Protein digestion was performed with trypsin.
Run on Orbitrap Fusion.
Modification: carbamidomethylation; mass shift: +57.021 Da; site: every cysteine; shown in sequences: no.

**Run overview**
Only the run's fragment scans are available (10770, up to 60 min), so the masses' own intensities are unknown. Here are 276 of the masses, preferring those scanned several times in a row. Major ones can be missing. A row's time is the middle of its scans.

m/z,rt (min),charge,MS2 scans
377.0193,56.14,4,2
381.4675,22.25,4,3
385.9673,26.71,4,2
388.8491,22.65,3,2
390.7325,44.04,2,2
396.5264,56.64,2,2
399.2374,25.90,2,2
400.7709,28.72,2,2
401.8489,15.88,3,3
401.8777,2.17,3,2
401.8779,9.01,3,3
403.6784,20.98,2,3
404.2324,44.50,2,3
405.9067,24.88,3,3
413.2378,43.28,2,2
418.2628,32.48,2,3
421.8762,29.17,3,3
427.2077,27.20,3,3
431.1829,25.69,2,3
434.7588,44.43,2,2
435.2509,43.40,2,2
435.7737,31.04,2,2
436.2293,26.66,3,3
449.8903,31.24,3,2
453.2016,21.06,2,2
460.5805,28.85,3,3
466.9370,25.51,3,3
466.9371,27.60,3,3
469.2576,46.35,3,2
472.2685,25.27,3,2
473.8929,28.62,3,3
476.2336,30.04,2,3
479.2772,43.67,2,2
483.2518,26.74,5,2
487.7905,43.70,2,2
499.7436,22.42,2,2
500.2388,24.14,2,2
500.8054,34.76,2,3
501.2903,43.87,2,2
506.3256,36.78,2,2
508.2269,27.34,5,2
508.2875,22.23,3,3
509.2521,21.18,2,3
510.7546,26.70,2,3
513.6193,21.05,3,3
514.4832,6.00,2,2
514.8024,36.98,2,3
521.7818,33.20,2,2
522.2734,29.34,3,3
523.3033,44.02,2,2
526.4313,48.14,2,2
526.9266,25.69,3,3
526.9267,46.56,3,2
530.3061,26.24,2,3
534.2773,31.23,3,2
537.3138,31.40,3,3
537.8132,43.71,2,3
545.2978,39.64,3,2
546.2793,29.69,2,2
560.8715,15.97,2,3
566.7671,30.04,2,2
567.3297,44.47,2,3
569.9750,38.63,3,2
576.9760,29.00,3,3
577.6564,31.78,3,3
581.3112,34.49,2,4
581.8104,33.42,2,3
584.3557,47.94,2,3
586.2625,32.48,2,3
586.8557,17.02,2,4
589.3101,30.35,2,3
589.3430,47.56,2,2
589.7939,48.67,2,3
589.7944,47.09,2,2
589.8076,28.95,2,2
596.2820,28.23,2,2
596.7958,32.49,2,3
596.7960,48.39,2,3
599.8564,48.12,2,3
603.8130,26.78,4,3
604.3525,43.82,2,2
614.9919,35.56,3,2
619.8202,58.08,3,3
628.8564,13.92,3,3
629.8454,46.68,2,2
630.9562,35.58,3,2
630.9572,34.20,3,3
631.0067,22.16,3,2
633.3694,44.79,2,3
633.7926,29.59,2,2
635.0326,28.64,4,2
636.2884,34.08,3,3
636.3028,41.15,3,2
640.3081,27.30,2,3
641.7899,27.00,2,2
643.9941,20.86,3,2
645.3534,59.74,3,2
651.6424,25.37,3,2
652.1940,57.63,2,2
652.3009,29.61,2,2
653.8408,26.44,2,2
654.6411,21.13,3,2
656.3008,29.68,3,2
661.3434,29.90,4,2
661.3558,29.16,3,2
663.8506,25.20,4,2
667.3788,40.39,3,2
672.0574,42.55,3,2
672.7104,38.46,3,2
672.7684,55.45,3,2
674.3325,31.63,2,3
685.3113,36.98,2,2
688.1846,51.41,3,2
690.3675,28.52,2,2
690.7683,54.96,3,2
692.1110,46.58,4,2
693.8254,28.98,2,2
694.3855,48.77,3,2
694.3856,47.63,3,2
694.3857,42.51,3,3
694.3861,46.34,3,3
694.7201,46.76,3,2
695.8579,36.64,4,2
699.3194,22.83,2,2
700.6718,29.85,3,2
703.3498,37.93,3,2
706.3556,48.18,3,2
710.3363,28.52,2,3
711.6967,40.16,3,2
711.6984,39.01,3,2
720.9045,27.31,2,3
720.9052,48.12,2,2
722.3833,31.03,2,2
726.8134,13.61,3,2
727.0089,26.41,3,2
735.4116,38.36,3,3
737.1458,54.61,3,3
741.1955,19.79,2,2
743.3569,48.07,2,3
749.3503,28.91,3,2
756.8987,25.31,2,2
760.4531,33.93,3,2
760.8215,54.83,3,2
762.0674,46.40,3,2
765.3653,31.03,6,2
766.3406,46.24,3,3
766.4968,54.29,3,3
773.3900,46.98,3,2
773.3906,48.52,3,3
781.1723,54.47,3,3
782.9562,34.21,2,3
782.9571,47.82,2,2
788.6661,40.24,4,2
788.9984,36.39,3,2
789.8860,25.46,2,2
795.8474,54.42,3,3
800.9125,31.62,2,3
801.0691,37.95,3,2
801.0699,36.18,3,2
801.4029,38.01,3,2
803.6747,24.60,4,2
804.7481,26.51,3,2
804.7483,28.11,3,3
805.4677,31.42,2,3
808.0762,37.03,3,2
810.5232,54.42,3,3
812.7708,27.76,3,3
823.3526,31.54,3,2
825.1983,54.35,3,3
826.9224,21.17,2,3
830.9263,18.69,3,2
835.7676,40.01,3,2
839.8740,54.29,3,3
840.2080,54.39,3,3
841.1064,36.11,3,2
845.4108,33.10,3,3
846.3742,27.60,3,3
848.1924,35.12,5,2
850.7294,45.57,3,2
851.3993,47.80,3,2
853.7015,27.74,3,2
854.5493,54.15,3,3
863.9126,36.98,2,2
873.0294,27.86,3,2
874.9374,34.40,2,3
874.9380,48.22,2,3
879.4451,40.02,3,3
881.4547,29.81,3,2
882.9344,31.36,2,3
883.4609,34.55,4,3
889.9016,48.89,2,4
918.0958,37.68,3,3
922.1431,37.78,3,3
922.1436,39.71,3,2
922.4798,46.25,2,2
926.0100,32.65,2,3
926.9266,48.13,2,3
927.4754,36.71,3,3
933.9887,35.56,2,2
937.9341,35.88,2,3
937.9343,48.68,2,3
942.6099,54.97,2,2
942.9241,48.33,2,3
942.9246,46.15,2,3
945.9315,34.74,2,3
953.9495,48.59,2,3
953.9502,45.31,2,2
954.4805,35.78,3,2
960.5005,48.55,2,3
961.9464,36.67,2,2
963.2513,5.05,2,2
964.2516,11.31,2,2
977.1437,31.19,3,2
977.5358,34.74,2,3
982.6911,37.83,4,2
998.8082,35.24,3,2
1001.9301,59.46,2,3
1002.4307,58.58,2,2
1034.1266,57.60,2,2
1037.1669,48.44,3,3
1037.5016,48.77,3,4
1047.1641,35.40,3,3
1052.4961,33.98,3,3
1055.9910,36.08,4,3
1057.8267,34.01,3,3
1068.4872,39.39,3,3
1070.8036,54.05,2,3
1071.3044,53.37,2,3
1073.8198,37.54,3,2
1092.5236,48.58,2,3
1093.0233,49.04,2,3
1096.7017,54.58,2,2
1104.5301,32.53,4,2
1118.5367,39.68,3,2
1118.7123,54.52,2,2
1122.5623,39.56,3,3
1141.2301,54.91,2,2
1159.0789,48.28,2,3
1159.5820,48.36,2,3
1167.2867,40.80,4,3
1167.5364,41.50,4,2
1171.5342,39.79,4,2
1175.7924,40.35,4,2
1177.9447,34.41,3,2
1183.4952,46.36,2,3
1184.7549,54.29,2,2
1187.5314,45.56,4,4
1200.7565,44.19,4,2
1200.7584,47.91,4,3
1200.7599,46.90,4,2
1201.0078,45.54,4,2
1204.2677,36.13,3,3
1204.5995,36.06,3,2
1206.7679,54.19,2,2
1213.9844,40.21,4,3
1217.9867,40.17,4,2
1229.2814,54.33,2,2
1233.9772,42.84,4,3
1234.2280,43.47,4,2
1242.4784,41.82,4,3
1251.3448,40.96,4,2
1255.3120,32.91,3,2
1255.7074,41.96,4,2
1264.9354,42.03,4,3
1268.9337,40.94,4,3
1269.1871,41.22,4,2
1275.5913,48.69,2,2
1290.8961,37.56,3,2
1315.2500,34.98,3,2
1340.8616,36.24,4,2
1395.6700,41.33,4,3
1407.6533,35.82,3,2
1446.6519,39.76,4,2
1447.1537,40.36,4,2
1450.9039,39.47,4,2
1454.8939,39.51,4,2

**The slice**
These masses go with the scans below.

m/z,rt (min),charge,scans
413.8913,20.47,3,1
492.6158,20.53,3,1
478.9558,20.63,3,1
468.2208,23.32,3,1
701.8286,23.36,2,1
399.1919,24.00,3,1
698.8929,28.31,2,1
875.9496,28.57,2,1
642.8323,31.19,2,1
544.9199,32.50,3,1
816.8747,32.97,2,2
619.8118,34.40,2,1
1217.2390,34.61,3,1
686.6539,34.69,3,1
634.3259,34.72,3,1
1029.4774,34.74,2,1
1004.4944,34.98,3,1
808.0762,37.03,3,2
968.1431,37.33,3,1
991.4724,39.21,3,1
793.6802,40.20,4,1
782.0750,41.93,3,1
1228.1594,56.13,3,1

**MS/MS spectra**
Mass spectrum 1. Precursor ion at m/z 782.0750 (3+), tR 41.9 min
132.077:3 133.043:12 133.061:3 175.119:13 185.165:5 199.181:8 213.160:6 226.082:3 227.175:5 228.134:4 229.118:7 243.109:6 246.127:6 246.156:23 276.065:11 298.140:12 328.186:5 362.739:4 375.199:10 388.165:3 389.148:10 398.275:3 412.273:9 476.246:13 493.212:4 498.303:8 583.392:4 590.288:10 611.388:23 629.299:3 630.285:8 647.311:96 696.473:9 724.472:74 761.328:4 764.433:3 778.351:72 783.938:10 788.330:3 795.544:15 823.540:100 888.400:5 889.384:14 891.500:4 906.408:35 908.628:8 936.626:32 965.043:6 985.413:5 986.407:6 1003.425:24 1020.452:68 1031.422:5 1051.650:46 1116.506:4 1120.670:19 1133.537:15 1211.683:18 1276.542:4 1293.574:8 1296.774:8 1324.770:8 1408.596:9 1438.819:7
Ranking:
- IREVLLVLDCLNQMGNTEAR | 0.99
Fragment annotation:
- 133.043: imm(C(cam))
- 175.119: y1
- 185.165: internal-VL-CO
- 199.181: internal-LL-CO
- 213.160: internal-VL
- 227.175: internal-LL
- 228.134: internal-LN
- 229.118: internal-EV
- 243.109: internal-NQ
- 246.156: y2
- 276.065: internal-DC
- 328.186: internal-VLD
- 362.739: b6^2+
- 375.199: y3
- 388.165: internal-CLN
- 389.148: internal-LDC
- 412.273: b7^2+
- 476.246: y4
- 498.303: b4
- 583.392: a5
- 590.288: y5
- 611.388: b5
- 629.299: y6-H2O
- 630.285: y6-NH3
- 647.311: y6
- 696.473: a6
- 724.472: b6
- 778.351: y7
- 783.938: b13^2+
- 795.544: a7
- 823.540: b7
- 888.400: y8-H2O
- 889.384: y8-NH3
- 906.408: y8
- 908.628: a8
- 936.626: b8
- 1003.425: y9-NH3
- 1020.452: y9
- 1051.650: b9
- 1116.506: y10-NH3
- 1133.537: y10
- 1211.683: b10
- 1276.542: y11-NH3
- 1293.574: y11
- 1296.774: a11
- 1324.770: b11
- 1408.596: y12
- 1438.819: b12

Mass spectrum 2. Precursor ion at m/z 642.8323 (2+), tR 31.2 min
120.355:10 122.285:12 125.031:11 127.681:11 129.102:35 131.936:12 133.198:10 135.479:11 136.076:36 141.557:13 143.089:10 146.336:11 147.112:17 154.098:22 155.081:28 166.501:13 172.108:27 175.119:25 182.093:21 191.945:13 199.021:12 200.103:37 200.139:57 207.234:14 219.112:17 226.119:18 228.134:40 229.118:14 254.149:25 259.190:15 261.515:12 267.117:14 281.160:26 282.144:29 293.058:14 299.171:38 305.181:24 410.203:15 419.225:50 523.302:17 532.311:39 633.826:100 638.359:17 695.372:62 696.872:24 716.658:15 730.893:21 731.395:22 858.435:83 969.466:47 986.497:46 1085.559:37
Ranking:
- QAVQYYLNGTK | 0.99
Fragment annotation:
- 129.102: y1-H2O
- 136.076: imm(Y)
- 147.112: y1
- 172.108: a2
- 182.093: b2-H2O
- 200.103: b2
- 200.139: internal-VQ-CO
- 228.134: internal-VQ
- 281.160: b3-H2O
- 282.144: b3-NH3
- 299.171: b3
- 305.181: y3
- 410.203: b4-NH3
- 419.225: y4
- 532.311: y5
- 633.826: p-H2O^2+
- 695.372: y6
- 858.435: y7
- 969.466: y8-NH3
- 986.497: y8
- 1085.559: y9

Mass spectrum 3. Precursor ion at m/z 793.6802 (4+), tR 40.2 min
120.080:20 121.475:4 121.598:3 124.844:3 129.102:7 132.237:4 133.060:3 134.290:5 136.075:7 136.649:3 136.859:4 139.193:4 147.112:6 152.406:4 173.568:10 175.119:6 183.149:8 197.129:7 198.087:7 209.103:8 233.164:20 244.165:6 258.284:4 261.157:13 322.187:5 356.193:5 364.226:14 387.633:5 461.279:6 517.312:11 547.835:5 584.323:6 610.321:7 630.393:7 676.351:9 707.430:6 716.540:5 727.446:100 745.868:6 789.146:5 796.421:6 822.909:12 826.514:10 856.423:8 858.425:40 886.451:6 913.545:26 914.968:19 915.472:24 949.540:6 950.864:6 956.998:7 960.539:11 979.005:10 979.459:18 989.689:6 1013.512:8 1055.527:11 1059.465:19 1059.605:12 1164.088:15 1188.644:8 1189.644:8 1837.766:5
Ranking:
- VTNYQLHFRPTDTAALQSTLSVPLGVVSR selected as M+1 | 0.90
Fragment annotation:
- 120.080: imm(F)
- 136.075: imm(Y)
- 175.119: y1
- 197.129: internal-VP
- 364.226: y7^2+
- 517.312: y5
- 610.321: b16^3+
- 630.393: y6
- 727.446: y7
- 822.909: b14^2+
- 826.514: y8
- 856.423: b7
- 858.425: b15^2+
- 913.545: y9
- 914.968: b16^2+
- 915.472: b16^2+ M+1
- 979.005: b17^2+
- 1013.512: b18-H2O^2+
- 1164.088: b21-H2O^2+

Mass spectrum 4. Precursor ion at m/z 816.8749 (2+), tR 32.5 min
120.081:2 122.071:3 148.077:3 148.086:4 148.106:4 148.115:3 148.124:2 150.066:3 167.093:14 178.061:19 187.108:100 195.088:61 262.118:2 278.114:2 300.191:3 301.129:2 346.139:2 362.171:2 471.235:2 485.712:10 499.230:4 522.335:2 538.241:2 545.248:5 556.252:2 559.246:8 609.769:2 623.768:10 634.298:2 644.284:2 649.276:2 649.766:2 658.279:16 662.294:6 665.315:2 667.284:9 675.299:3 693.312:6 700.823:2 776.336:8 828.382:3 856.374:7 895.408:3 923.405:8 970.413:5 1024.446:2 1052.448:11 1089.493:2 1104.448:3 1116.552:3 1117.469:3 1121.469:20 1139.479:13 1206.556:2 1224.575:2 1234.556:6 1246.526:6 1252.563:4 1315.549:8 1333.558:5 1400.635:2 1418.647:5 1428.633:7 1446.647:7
Ranking:
- GHPYTHYNFESLPA | 0.99
Fragment annotation:
- 120.081: imm(F)
- 167.093: a2
- 187.108: y2
- 195.088: b2
- 262.118: internal-NF
- 278.114: internal-YN
- 300.191: y3
- 301.129: internal-HY
- 362.171: internal-PYT
- 485.712: b8^2+
- 499.230: internal-HPYT
- 538.241: b5-H2O
- 556.252: b5
- 559.246: b9^2+
- 623.768: b10^2+
- 658.279: b11-H2O^2+
- 662.294: internal-PYTHY
- 665.315: a6
- 667.284: b11^2+
- 675.299: b6-H2O
- 693.312: b6
- 776.336: internal-PYTHYN
- 828.382: a7
- 856.374: b7
- 970.413: b8
- 1246.526: b10
- 1315.549: b11-H2O
- 1333.558: b11
- 1418.647: a12
- 1428.633: b12-H2O
- 1446.647: b12

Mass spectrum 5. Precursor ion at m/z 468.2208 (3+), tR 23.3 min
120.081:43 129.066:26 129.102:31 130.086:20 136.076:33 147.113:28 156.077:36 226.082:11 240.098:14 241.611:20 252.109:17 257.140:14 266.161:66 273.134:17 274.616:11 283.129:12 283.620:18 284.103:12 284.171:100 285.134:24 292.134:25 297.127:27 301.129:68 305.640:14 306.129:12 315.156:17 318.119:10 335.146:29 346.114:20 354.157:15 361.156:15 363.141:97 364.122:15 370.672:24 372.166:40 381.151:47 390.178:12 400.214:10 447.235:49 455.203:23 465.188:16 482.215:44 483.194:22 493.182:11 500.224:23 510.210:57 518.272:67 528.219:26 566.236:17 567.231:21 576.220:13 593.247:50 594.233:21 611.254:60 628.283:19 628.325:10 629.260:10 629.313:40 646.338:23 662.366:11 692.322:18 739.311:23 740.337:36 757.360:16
Ranking:
- ENHFTQQAYHK | 0.99
Fragment annotation:
- 120.081: imm(F)
- 129.102: y1-H2O
- 130.086: y1-NH3
- 136.076: imm(Y)
- 147.113: y1
- 226.082: b2-H2O
- 252.109: internal-NH
- 257.140: internal-HF-CO
- 266.161: y2-H2O
- 273.134: internal-YH-CO
- 284.171: y2
- 285.134: internal-HF
- 301.129: internal-YH
- 306.129: b5-H2O^2+
- 315.156: y5-NH3^2+
- 363.141: b3-H2O
- 364.122: b3-NH3
- 372.166: internal-AYH
- 381.151: b3
- 447.235: y3
- 500.224: a4
- 510.210: b4-H2O
- 518.272: y4
- 528.219: b4
- 611.254: b5-H2O
- 739.311: b6-H2O
- 757.360: y6-NH3

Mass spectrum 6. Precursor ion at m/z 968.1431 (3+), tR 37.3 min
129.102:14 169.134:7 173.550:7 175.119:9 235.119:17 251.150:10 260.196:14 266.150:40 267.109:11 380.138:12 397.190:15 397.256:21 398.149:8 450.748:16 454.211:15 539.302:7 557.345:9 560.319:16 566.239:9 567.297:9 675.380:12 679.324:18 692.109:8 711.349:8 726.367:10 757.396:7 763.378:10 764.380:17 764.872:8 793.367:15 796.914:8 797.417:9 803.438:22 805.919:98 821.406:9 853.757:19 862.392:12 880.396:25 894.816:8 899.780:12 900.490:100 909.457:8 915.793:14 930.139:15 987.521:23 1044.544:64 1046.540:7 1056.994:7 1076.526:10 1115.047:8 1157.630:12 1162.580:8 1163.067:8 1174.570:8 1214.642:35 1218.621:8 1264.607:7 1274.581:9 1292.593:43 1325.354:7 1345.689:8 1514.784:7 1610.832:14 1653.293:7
Ranking:
- HEMPAINSPVSEPVAM(+15.99)GLGSPGAGPAGSLR | 0.90
Fragment annotation:
- 175.119: y1
- 267.109: b2
- 380.138: b3-H2O
- 397.190: b7^2+
- 398.149: b3
- 566.239: b5
- 679.324: b6
- 757.396: y17^2+
- 793.367: b7
- 796.914: y18-H2O^2+
- 797.417: y18-H2O^2+ M+1
- 805.919: y18^2+
- 862.392: b8-H2O
- 880.396: b8
- 1076.526: b10
- 1264.607: b27^2+
- 1274.581: b12-H2O
- 1292.593: b12
- 1610.832: y18

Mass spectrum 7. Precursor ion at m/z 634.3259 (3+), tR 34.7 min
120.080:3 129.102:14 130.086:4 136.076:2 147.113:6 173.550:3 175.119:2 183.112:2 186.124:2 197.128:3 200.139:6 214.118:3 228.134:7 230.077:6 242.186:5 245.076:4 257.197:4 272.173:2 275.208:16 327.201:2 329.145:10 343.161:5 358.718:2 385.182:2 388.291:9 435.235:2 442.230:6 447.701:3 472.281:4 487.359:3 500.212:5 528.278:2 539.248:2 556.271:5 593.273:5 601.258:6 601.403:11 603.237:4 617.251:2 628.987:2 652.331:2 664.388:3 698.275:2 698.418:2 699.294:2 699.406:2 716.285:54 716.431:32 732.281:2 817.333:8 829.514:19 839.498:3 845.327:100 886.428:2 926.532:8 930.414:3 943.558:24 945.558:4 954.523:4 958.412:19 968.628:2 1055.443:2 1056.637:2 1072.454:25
Ranking:
- (+42.01)-ADRDTDELNIDNVIKK | 0.99
Fragment annotation:
- 129.102: y1-H2O
- 130.086: y1-NH3
- 147.113: y1
- 186.124: internal-NV-CO
- 200.139: internal-LN-CO
- 214.118: internal-NV
- 228.134: internal-LN
- 230.077: internal-DN
- 242.186: internal-IK
- 245.076: internal-DE
- 257.197: y2-H2O
- 275.208: y2
- 327.201: internal-NVI
- 329.145: internal-DNV
- 343.161: internal-NID
- 358.718: y6^2+
- 385.182: b3
- 388.291: y3
- 442.230: internal-IDNV
- 472.281: y8^2+
- 487.359: y4
- 500.212: b4
- 593.273: b10^2+
- 601.258: b5
- 601.403: y5
- 698.275: b6-H2O
- 698.418: y6-H2O
- 699.294: b12-NH3^2+
- 699.406: y6-NH3
- 716.285: b6
- 716.431: y6
- 817.333: a7
- 829.514: y7
- 845.327: b7
- 926.532: y8-NH3
- 930.414: a8
- 943.558: y8
- 958.412: b8
- 1056.637: y9
- 1072.454: b9

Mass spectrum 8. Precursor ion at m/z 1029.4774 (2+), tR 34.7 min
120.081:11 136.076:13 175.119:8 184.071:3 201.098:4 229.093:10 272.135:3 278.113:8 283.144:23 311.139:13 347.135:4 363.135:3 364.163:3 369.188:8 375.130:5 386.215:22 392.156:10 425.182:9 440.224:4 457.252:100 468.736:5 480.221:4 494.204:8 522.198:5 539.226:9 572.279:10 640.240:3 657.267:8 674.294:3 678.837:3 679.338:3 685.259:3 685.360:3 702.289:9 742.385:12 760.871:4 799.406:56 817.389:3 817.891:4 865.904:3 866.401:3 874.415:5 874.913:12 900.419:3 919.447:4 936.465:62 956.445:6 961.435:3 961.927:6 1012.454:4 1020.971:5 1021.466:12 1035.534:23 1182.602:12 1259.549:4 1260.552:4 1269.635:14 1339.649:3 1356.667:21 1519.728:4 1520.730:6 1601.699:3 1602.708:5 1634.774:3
Ranking:
- FYNNYSSFVHGGLDAPNR | 0.99
Fragment annotation:
- 120.081: imm(F)
- 136.076: imm(Y)
- 175.119: y1
- 201.098: internal-NN-CO
- 229.093: internal-NN
- 272.135: y2-NH3
- 278.113: internal-YN
- 283.144: a2
- 311.139: b2
- 369.188: y3-NH3
- 386.215: y3
- 392.156: internal-YNN
- 425.182: b3
- 440.224: y4-NH3
- 457.252: y4
- 468.736: y9^2+
- 522.198: b4-NH3
- 539.226: b4
- 572.279: y5
- 674.294: a5
- 678.837: y13^2+
- 679.338: y13^2+ M+1
- 685.259: b5-NH3
- 685.360: y6
- 702.289: b5
- 742.385: y7
- 799.406: y8
- 817.389: y15^2+
- 817.891: y15^2+ M+1
- 865.904: y16-NH3^2+
- 866.401: y16-NH3^2+ M+1
- 874.415: y16^2+
- 919.447: y9-NH3
- 936.465: y9
- 1020.971: p-NH3^2+
- 1021.466: p-NH3^2+ M+1
- 1035.534: y10
- 1182.602: y11
- 1259.549: b10
- 1260.552: b10 M+1
- 1269.635: y12
- 1339.649: y13-NH3
- 1356.667: y13
- 1519.728: y14
- 1520.730: y14 M+1
- 1601.699: b14
- 1602.708: b14 M+1

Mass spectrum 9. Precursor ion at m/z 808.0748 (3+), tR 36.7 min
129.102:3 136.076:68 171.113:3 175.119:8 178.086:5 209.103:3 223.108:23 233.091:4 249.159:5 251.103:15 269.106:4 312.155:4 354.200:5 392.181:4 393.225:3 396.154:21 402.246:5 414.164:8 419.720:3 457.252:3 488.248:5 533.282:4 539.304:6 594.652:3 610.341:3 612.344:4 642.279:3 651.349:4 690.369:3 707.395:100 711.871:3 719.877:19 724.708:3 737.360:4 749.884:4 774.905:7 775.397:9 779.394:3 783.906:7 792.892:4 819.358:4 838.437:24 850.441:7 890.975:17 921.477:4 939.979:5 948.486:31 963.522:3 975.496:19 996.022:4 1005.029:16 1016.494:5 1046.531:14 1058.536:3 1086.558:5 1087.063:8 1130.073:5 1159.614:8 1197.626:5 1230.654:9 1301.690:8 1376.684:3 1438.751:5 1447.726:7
Ranking:
- YSYLDTLQHAALAHMPAHNIR | 0.99
Fragment annotation:
- 136.076: imm(Y)
- 175.119: y1
- 209.103: internal-HA
- 223.108: a2
- 233.091: b2-H2O
- 251.103: b2
- 269.106: internal-HM
- 354.200: y6^2+
- 392.181: internal-YLD
- 393.225: internal-HAAL
- 396.154: b3-H2O
- 402.246: y3
- 414.164: b3
- 419.720: y7^2+
- 488.248: y8^2+
- 533.282: internal-PAHNI
- 539.304: y4
- 610.341: y5
- 642.279: b5
- 651.349: y12^2+
- 690.369: y6-NH3
- 707.395: y6
- 719.877: y13^2+
- 724.708: y19^3+
- 775.397: y14-NH3^2+
- 783.906: y14^2+
- 792.892: b14^2+
- 838.437: y7
- 890.975: y16^2+
- 939.979: y17-NH3^2+
- 948.486: y17^2+
- 975.496: y8
- 996.022: y18-H2O^2+
- 1005.029: y18^2+
- 1046.531: y9
- 1086.558: y19^2+
- 1087.063: y19^2+ M+1
- 1130.073: y20^2+
- 1159.614: y10
- 1230.654: y11
- 1301.690: y12
- 1376.684: b12
- 1438.751: y13
- 1447.726: b13

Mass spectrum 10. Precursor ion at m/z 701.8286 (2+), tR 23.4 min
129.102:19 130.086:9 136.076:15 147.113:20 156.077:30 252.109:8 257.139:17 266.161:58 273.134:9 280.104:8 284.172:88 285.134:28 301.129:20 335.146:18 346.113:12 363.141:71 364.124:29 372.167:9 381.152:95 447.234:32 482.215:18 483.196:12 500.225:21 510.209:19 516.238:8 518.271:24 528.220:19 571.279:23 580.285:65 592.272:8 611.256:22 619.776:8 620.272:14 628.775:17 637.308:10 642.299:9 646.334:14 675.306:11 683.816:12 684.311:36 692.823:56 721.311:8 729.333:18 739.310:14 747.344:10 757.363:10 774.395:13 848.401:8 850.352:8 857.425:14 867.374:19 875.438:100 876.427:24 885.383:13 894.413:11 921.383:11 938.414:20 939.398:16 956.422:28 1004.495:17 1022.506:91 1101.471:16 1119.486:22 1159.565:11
The same neutral mass as scan 5, in a different charge state and at about the same time. Shared peaks include that scan's b3, b4, y1, y2, y3 and y4.
Ranking:
- ENHFTQQAYHK | 0.99
Fragment annotation:
- 129.102: y1-H2O
- 130.086: y1-NH3
- 136.076: imm(Y)
- 147.113: y1
- 252.109: internal-NH
- 257.139: internal-HF-CO
- 266.161: y2-H2O
- 273.134: internal-YH-CO
- 284.172: y2
- 285.134: internal-HF
- 301.129: internal-YH
- 363.141: b3-H2O
- 364.124: b3-NH3
- 372.167: internal-AYH
- 381.152: b3
- 447.234: y3
- 500.225: a4
- 510.209: b4-H2O
- 518.271: y4
- 528.220: b4
- 571.279: y9-H2O^2+
- 580.285: y9^2+
- 611.256: b5-H2O
- 619.776: b10-H2O^2+
- 628.775: b10^2+
- 637.308: y10^2+
- 646.334: y5
- 692.823: p-H2O^2+
- 739.310: b6-H2O
- 757.363: y6-NH3
- 774.395: y6
- 857.425: y7-H2O
- 867.374: b7-H2O
- 875.438: y7
- 885.383: b7
- 938.414: b8-H2O
- 939.398: b8-NH3
- 956.422: b8
- 1004.495: y8-H2O
- 1022.506: y8
- 1101.471: b9-H2O
- 1119.486: b9
- 1159.565: y9

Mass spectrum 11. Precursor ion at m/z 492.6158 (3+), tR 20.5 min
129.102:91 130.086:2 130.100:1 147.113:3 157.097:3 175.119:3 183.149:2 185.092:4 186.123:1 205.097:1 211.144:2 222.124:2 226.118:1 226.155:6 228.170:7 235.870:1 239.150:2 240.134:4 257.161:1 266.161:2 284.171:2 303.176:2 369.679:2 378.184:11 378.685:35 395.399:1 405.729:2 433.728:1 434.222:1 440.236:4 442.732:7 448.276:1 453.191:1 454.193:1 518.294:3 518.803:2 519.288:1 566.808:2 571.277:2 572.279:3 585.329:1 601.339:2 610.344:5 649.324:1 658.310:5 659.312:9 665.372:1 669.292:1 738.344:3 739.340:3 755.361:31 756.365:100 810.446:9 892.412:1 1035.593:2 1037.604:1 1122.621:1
Ranking:
- KQPSPKPQHTTVK | 0.90
Fragment annotation:
- 129.102: y1-H2O
- 130.086: y1-NH3
- 147.113: y1
- 228.170: y2-H2O
- 239.150: b2-H2O
- 240.134: b2-NH3
- 257.161: b2
- 284.171: y5-H2O^2+
- 405.729: y7^2+
- 448.276: y4
- 518.294: y9^2+
- 585.329: y5
- 601.339: y11-H2O^2+
- 610.344: y11^2+
- 665.372: b12^2+
- 810.446: y7
- 1035.593: y9
- 1122.621: y10

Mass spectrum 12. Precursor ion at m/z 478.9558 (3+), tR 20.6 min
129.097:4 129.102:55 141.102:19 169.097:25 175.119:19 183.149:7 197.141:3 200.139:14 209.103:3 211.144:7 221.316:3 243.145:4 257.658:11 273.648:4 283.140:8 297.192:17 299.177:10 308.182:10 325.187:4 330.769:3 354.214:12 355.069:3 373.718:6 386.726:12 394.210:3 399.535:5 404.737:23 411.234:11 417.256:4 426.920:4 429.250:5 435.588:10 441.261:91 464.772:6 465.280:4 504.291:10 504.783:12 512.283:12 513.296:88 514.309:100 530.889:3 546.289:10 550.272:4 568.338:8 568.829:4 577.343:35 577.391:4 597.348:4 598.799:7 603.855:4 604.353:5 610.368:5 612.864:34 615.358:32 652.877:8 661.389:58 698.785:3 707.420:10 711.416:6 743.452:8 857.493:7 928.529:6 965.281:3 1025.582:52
Ranking:
- IPAKPANKTPNKR | 0.99
Fragment annotation:
- 141.102: internal-PA-CO
- 169.097: internal-PA
- 175.119: y1
- 183.149: a2
- 200.139: internal-AK
- 211.144: b2
- 243.145: internal-NK
- 257.658: y4^2+
- 283.140: internal-PAN
- 297.192: internal-PAK
- 299.177: y5-H2O^2+
- 308.182: y5^2+
- 411.234: internal-KPAN
- 417.256: y3
- 429.250: y7^2+
- 441.261: y12^3+
- 464.772: y8^2+
- 465.280: internal-PAKPA
- 504.291: y9-H2O^2+
- 504.783: y9-NH3^2+
- 512.283: internal-PANKT
- 513.296: y9^2+
- 514.309: y4
- 568.338: y10-H2O^2+
- 568.829: y10-NH3^2+
- 577.343: y10^2+
- 597.348: y5-H2O
- 603.855: y11-H2O^2+
- 604.353: y11-NH3^2+
- 612.864: y11^2+
- 615.358: y5
- 652.877: y12-NH3^2+
- 661.389: y12^2+
- 743.452: y6
- 857.493: y7
- 928.529: y8
- 1025.582: y9

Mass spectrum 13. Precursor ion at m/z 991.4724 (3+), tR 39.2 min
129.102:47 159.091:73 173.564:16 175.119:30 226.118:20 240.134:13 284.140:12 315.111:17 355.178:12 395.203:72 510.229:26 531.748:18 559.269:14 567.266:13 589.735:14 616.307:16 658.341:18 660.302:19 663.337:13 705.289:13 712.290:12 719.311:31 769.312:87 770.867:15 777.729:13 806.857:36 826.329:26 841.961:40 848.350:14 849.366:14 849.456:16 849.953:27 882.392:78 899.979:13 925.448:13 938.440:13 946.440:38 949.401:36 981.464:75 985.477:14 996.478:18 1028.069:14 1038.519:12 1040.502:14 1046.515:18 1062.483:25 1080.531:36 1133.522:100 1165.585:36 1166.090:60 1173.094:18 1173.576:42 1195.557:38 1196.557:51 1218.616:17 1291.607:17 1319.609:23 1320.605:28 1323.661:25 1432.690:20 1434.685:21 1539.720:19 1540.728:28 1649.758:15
Ranking:
- FNRDADETIAWISEKDVVLGSDDYGR selected as M+1 | 0.99
Fragment annotation:
- 159.091: imm(W)
- 175.119: y1
- 395.203: y3
- 510.229: y4
- 531.748: b9^2+
- 567.266: b10^2+
- 660.302: b11^2+
- 712.290: y6
- 719.311: b6
- 769.312: y7
- 848.350: b7
- 882.392: y8
- 946.440: b16^2+
- 949.401: b8
- 981.464: y9
- 985.477: p-NH3^3+
- 1062.483: b9
- 1080.531: y10
- 1133.522: b10
- 1195.557: y11
- 1196.557: y11 M+1
- 1291.607: a11
- 1319.609: b11
- 1320.605: b11 M+1
- 1323.661: y12
- 1432.690: b12
- 1434.685: y13-H2O
- 1539.720: y14
- 1540.728: y14 M+1

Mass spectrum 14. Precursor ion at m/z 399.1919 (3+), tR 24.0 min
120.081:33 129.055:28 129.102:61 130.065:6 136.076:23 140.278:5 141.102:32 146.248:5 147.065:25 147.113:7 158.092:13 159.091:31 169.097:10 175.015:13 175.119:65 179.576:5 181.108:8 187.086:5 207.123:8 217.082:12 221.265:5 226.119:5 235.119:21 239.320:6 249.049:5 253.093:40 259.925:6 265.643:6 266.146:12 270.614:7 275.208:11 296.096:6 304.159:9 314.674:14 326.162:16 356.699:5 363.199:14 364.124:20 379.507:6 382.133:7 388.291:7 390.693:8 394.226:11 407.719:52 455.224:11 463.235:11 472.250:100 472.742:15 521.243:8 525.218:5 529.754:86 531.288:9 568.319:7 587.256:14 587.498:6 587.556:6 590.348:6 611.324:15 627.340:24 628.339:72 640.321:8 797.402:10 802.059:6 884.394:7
Ranking:
- HDEWRPAER | 0.99
Fragment annotation:
- 141.102: internal-PA-CO
- 158.092: y1-NH3
- 159.091: imm(W)
- 169.097: internal-PA
- 175.119: y1
- 253.093: b2
- 304.159: y2
- 364.124: b3-H2O
- 382.133: b3
- 407.719: y6^2+
- 455.224: y4-NH3
- 463.235: y7-H2O^2+
- 472.250: y4
- 521.243: y8-NH3^2+
- 529.754: y8^2+
- 587.256: internal-DEWR
- 611.324: y5-NH3
- 797.402: y6-NH3

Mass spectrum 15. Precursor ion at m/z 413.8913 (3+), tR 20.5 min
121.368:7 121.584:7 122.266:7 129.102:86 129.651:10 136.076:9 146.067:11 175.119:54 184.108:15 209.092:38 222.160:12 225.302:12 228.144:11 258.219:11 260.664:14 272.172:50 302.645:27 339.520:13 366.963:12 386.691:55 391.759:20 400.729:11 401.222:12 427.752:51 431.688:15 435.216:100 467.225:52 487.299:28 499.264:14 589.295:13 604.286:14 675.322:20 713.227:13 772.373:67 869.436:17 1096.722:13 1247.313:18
Ranking:
- NKKPPAHYER | 0.99
Fragment annotation:
- 136.076: imm(Y)
- 175.119: y1
- 302.645: y4^2+
- 386.691: y6^2+
- 435.216: y7^2+
- 467.225: y3
- 499.264: y8^2+
- 604.286: y4
- 675.322: y5
- 772.373: y6

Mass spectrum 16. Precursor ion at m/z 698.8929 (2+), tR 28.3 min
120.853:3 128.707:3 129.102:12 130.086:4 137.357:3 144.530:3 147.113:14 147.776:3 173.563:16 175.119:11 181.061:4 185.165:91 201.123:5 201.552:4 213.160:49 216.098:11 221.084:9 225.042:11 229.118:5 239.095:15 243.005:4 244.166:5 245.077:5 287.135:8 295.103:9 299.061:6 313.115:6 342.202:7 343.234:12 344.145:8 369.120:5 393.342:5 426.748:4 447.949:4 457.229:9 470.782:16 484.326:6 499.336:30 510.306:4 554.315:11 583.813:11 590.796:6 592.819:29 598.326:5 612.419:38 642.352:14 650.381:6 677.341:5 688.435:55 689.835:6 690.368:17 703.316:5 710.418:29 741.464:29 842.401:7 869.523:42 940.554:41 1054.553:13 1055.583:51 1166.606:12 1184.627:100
Ranking:
- LVEDAQEIRPVK | 0.99
Fragment annotation:
- 129.102: y1-H2O
- 130.086: y1-NH3
- 147.113: y1
- 185.165: a2
- 201.123: internal-VE-CO
- 213.160: b2
- 229.118: internal-VE
- 245.077: internal-ED
- 342.202: b3
- 343.234: y3
- 344.145: internal-VED
- 426.748: y7-NH3^2+
- 457.229: b4
- 470.782: y8^2+
- 499.336: y4
- 583.813: y10-H2O^2+
- 592.819: y10^2+
- 612.419: y5
- 642.352: y11^2+
- 741.464: y6
- 869.523: y7
- 940.554: y8
- 1054.553: b9
- 1055.583: y9
- 1166.606: y10-H2O
- 1184.627: y10

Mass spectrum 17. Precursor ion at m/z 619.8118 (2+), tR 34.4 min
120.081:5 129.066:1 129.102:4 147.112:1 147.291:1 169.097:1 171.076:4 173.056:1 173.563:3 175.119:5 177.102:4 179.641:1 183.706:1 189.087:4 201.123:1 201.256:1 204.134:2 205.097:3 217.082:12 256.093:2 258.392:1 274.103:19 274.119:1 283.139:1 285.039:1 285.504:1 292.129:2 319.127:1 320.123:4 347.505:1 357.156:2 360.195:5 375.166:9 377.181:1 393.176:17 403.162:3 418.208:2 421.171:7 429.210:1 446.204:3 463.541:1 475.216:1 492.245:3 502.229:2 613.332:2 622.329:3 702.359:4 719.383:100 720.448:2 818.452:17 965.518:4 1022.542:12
Ranking:
- TDGFVPANYVR | 0.99
Fragment annotation:
- 120.081: imm(F)
- 169.097: internal-PA
- 173.056: internal-DG
- 175.119: y1
- 177.102: internal-GF-CO
- 189.087: a2
- 205.097: internal-GF
- 217.082: b2
- 256.093: b3-H2O
- 274.103: b3
- 283.139: internal-PAN
- 320.123: internal-DGF
- 360.195: y6^2+
- 377.181: internal-NYV
- 393.176: a4
- 403.162: b4-H2O
- 421.171: b4
- 446.204: internal-PANY
- 502.229: b5-H2O
- 622.329: y5
- 702.359: y6-NH3
- 719.383: y6
- 818.452: y7
- 965.518: y8
- 1022.542: y9

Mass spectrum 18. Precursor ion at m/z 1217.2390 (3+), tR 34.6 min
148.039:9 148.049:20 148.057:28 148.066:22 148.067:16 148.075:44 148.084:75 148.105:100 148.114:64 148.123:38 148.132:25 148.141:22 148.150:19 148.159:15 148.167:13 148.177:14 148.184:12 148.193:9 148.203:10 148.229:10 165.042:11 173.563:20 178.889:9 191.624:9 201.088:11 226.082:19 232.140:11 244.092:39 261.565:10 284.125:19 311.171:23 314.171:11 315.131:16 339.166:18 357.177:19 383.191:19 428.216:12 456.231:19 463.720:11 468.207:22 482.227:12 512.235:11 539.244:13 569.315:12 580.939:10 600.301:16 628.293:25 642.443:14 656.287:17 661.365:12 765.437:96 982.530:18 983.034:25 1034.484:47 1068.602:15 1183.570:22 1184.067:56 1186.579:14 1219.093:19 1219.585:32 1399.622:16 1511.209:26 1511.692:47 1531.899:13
Ranking:
- ENIEAAPGEVSDAPPTKQDDEEEEGFVPVISHGR selected as M+1 | 0.90
Fragment annotation:
- 226.082: b2-H2O
- 232.140: y2
- 244.092: b2
- 284.125: internal-PGE
- 314.171: internal-IEA
- 339.166: b3-H2O
- 357.177: b3
- 383.191: internal-PGEV
- 428.216: internal-NIEA
- 456.231: y4
- 468.207: b4-H2O
- 539.244: b5-H2O
- 569.315: y5
- 600.301: a6
- 628.293: b6
- 765.437: y7
- 1068.602: y10
- 1183.570: y21^2+
- 1184.067: y21^2+ M+1
- 1219.093: y22^2+
- 1219.585: y22^2+ M+1
- 1511.209: y28^2+

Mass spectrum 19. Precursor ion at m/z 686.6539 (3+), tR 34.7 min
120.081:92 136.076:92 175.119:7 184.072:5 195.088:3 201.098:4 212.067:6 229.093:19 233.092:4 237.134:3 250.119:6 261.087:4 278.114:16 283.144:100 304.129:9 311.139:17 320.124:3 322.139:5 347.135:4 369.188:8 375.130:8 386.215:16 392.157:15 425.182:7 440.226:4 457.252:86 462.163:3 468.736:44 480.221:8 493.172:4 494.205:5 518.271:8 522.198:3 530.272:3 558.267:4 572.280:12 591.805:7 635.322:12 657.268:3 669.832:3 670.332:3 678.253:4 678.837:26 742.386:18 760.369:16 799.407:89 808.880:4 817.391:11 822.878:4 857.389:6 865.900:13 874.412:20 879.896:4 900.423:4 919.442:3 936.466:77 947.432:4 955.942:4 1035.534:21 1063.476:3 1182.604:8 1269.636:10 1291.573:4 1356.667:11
Same neutral mass as scan 8, at another charge and at about the same time. The peaks in common include scan 8's y9^2+, y10, y11, y12, y13, y13^2+, y15^2+ and y16^2+.
Ranking:
- FYNNYSSFVHGGLDAPNR | 0.99
Fragment annotation:
- 120.081: imm(F)
- 136.076: imm(Y)
- 175.119: y1
- 195.088: internal-HG
- 201.098: internal-NN-CO
- 229.093: internal-NN
- 237.134: internal-VH
- 250.119: internal-YN-CO
- 278.114: internal-YN
- 283.144: a2
- 304.129: internal-SSF-H2O
- 311.139: b2
- 322.139: internal-SSF
- 369.188: y3-NH3
- 386.215: y3
- 392.157: internal-YNN
- 425.182: b3
- 440.226: y4-NH3
- 457.252: y4
- 468.736: y9^2+
- 518.271: y10^2+
- 522.198: b4-NH3
- 572.280: y5
- 591.805: y11^2+
- 635.322: y12^2+
- 669.832: y13-H2O^2+
- 670.332: y13-H2O^2+ M+1
- 678.837: y13^2+
- 742.386: y7
- 760.369: y14^2+
- 799.407: y8
- 808.880: y15-NH3^2+
- 817.391: y15^2+
- 865.900: y16-NH3^2+
- 874.412: y16^2+
- 919.442: y9-NH3
- 936.466: y9
- 947.432: y17-NH3^2+
- 955.942: y17^2+
- 1035.534: y10
- 1182.604: y11
- 1269.636: y12
- 1356.667: y13

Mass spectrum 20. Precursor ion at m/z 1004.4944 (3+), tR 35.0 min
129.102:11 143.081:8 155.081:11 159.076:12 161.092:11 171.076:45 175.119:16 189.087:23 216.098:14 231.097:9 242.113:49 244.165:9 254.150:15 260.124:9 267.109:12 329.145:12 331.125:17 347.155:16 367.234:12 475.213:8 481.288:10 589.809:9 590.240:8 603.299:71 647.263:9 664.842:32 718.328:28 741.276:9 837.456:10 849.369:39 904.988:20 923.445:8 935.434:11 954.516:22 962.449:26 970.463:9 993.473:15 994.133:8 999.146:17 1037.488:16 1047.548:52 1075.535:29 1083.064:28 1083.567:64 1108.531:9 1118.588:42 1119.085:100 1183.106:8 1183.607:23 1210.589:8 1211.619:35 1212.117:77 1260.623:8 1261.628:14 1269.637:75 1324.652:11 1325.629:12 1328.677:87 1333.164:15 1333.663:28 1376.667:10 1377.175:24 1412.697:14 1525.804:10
Ranking: none found

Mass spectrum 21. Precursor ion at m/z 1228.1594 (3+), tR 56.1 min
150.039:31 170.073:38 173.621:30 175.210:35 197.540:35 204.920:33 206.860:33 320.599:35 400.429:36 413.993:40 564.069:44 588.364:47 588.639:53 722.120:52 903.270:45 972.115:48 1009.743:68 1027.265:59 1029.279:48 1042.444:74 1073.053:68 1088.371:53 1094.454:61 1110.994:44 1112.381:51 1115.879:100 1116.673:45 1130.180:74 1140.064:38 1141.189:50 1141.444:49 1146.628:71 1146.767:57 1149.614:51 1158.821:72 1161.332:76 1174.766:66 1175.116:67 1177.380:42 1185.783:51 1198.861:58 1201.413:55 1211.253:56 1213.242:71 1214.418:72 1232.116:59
Ranking: no confident match

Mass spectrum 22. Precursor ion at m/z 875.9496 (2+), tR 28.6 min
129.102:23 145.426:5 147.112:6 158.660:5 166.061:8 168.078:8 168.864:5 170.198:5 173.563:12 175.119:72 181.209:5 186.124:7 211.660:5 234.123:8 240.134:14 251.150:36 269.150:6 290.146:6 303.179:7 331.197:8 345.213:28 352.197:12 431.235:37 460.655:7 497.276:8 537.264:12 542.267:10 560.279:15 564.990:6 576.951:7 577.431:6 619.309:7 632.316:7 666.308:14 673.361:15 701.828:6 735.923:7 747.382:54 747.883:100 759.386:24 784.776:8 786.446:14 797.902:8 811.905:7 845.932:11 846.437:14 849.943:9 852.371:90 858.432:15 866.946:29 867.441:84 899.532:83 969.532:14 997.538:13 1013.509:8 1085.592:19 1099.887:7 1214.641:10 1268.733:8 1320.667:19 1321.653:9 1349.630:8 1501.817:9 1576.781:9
Ranking:
- KEKEEADLLLEQQR with a sodium ion in place of a proton (+21.982 Da); the site is not settled | 0.90
Fragment annotation:
- 175.119: y1
- 303.179: y2
- 431.235: y3
- 537.264: b4
- 542.267: y4-H2O
- 560.279: y4
- 666.308: b5
- 673.361: y5
- 786.446: y6
- 811.905: y13^2+
- 852.371: b7
- 866.946: p-H2O^2+
- 867.441: p-NH3^2+
- 899.532: y7
- 997.538: y8-NH3
- 1085.592: y9
- 1214.641: y10
- 1320.667: b11
- 1576.781: b13

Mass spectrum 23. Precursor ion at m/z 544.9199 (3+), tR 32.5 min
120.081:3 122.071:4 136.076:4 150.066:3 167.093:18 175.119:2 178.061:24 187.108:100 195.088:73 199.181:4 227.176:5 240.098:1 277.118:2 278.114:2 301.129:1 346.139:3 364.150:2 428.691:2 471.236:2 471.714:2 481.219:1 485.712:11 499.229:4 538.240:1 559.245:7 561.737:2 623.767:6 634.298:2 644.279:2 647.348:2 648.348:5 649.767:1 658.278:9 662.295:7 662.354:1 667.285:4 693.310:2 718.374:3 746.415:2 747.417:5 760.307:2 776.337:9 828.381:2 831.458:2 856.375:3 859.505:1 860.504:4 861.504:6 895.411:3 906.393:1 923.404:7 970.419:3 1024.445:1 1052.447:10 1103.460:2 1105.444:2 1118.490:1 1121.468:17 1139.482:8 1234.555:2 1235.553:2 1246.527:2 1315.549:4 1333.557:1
The same neutral mass as scan 4, in a different charge state and at about the same time. Shared peaks include that scan's b8, b8^2+, b9^2+, b10, b10^2+, b11, b11^2+ and y2.
Ranking:
- GHPYTHYNFESLPA | 0.99
Fragment annotation:
- 120.081: imm(F)
- 136.076: imm(Y)
- 167.093: a2
- 187.108: y2
- 195.088: b2
- 277.118: internal-FE
- 278.114: internal-YN
- 301.129: internal-HY
- 346.139: internal-FES-H2O
- 364.150: internal-FES
- 428.691: b7^2+
- 485.712: b8^2+
- 499.229: internal-HPYT
- 538.240: b5-H2O
- 559.245: b9^2+
- 623.767: b10^2+
- 658.278: b11-H2O^2+
- 662.295: internal-PYTHY
- 667.285: b11^2+
- 693.310: b6
- 776.337: internal-PYTHYN
- 828.381: a7
- 856.375: b7
- 970.419: b8
- 1246.527: b10
- 1315.549: b11-H2O
- 1333.557: b11

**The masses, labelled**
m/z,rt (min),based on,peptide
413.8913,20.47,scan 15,NKKPPAHYER
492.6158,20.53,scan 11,KQPSPKPQHTTVK
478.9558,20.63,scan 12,IPAKPANKTPNKR
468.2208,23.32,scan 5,ENHFTQQAYHK
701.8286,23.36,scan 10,ENHFTQQAYHK
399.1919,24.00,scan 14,HDEWRPAER
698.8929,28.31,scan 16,LVEDAQEIRPVK
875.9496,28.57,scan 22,KEKEEADLLLEQQR with a sodium ion in place of a proton (+21.982 Da) (unlocalised)
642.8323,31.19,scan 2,QAVQYYLNGTK
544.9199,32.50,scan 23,GHPYTHYNFESLPA
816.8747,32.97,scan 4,GHPYTHYNFESLPA
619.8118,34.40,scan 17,TDGFVPANYVR
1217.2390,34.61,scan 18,ENIEAAPGEVSDAPPTKQDDEEEEGFVPVISHGR selected as M+1
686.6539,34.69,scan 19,FYNNYSSFVHGGLDAPNR
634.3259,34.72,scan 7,(+42.01)-ADRDTDELNIDNVIKK
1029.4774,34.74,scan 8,FYNNYSSFVHGGLDAPNR
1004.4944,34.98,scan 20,unknown
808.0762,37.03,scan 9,YSYLDTLQHAALAHMPAHNIR
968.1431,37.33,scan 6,HEMPAINSPVSEPVAM(+15.99)GLGSPGAGPAGSLR
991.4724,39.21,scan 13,FNRDADETIAWISEKDVVLGSDDYGR selected as M+1
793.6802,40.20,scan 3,VTNYQLHFRPTDTAALQSTLSVPLGVVSR selected as M+1
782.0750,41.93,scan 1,IREVLLVLDCLNQMGNTEAR
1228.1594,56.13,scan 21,unknown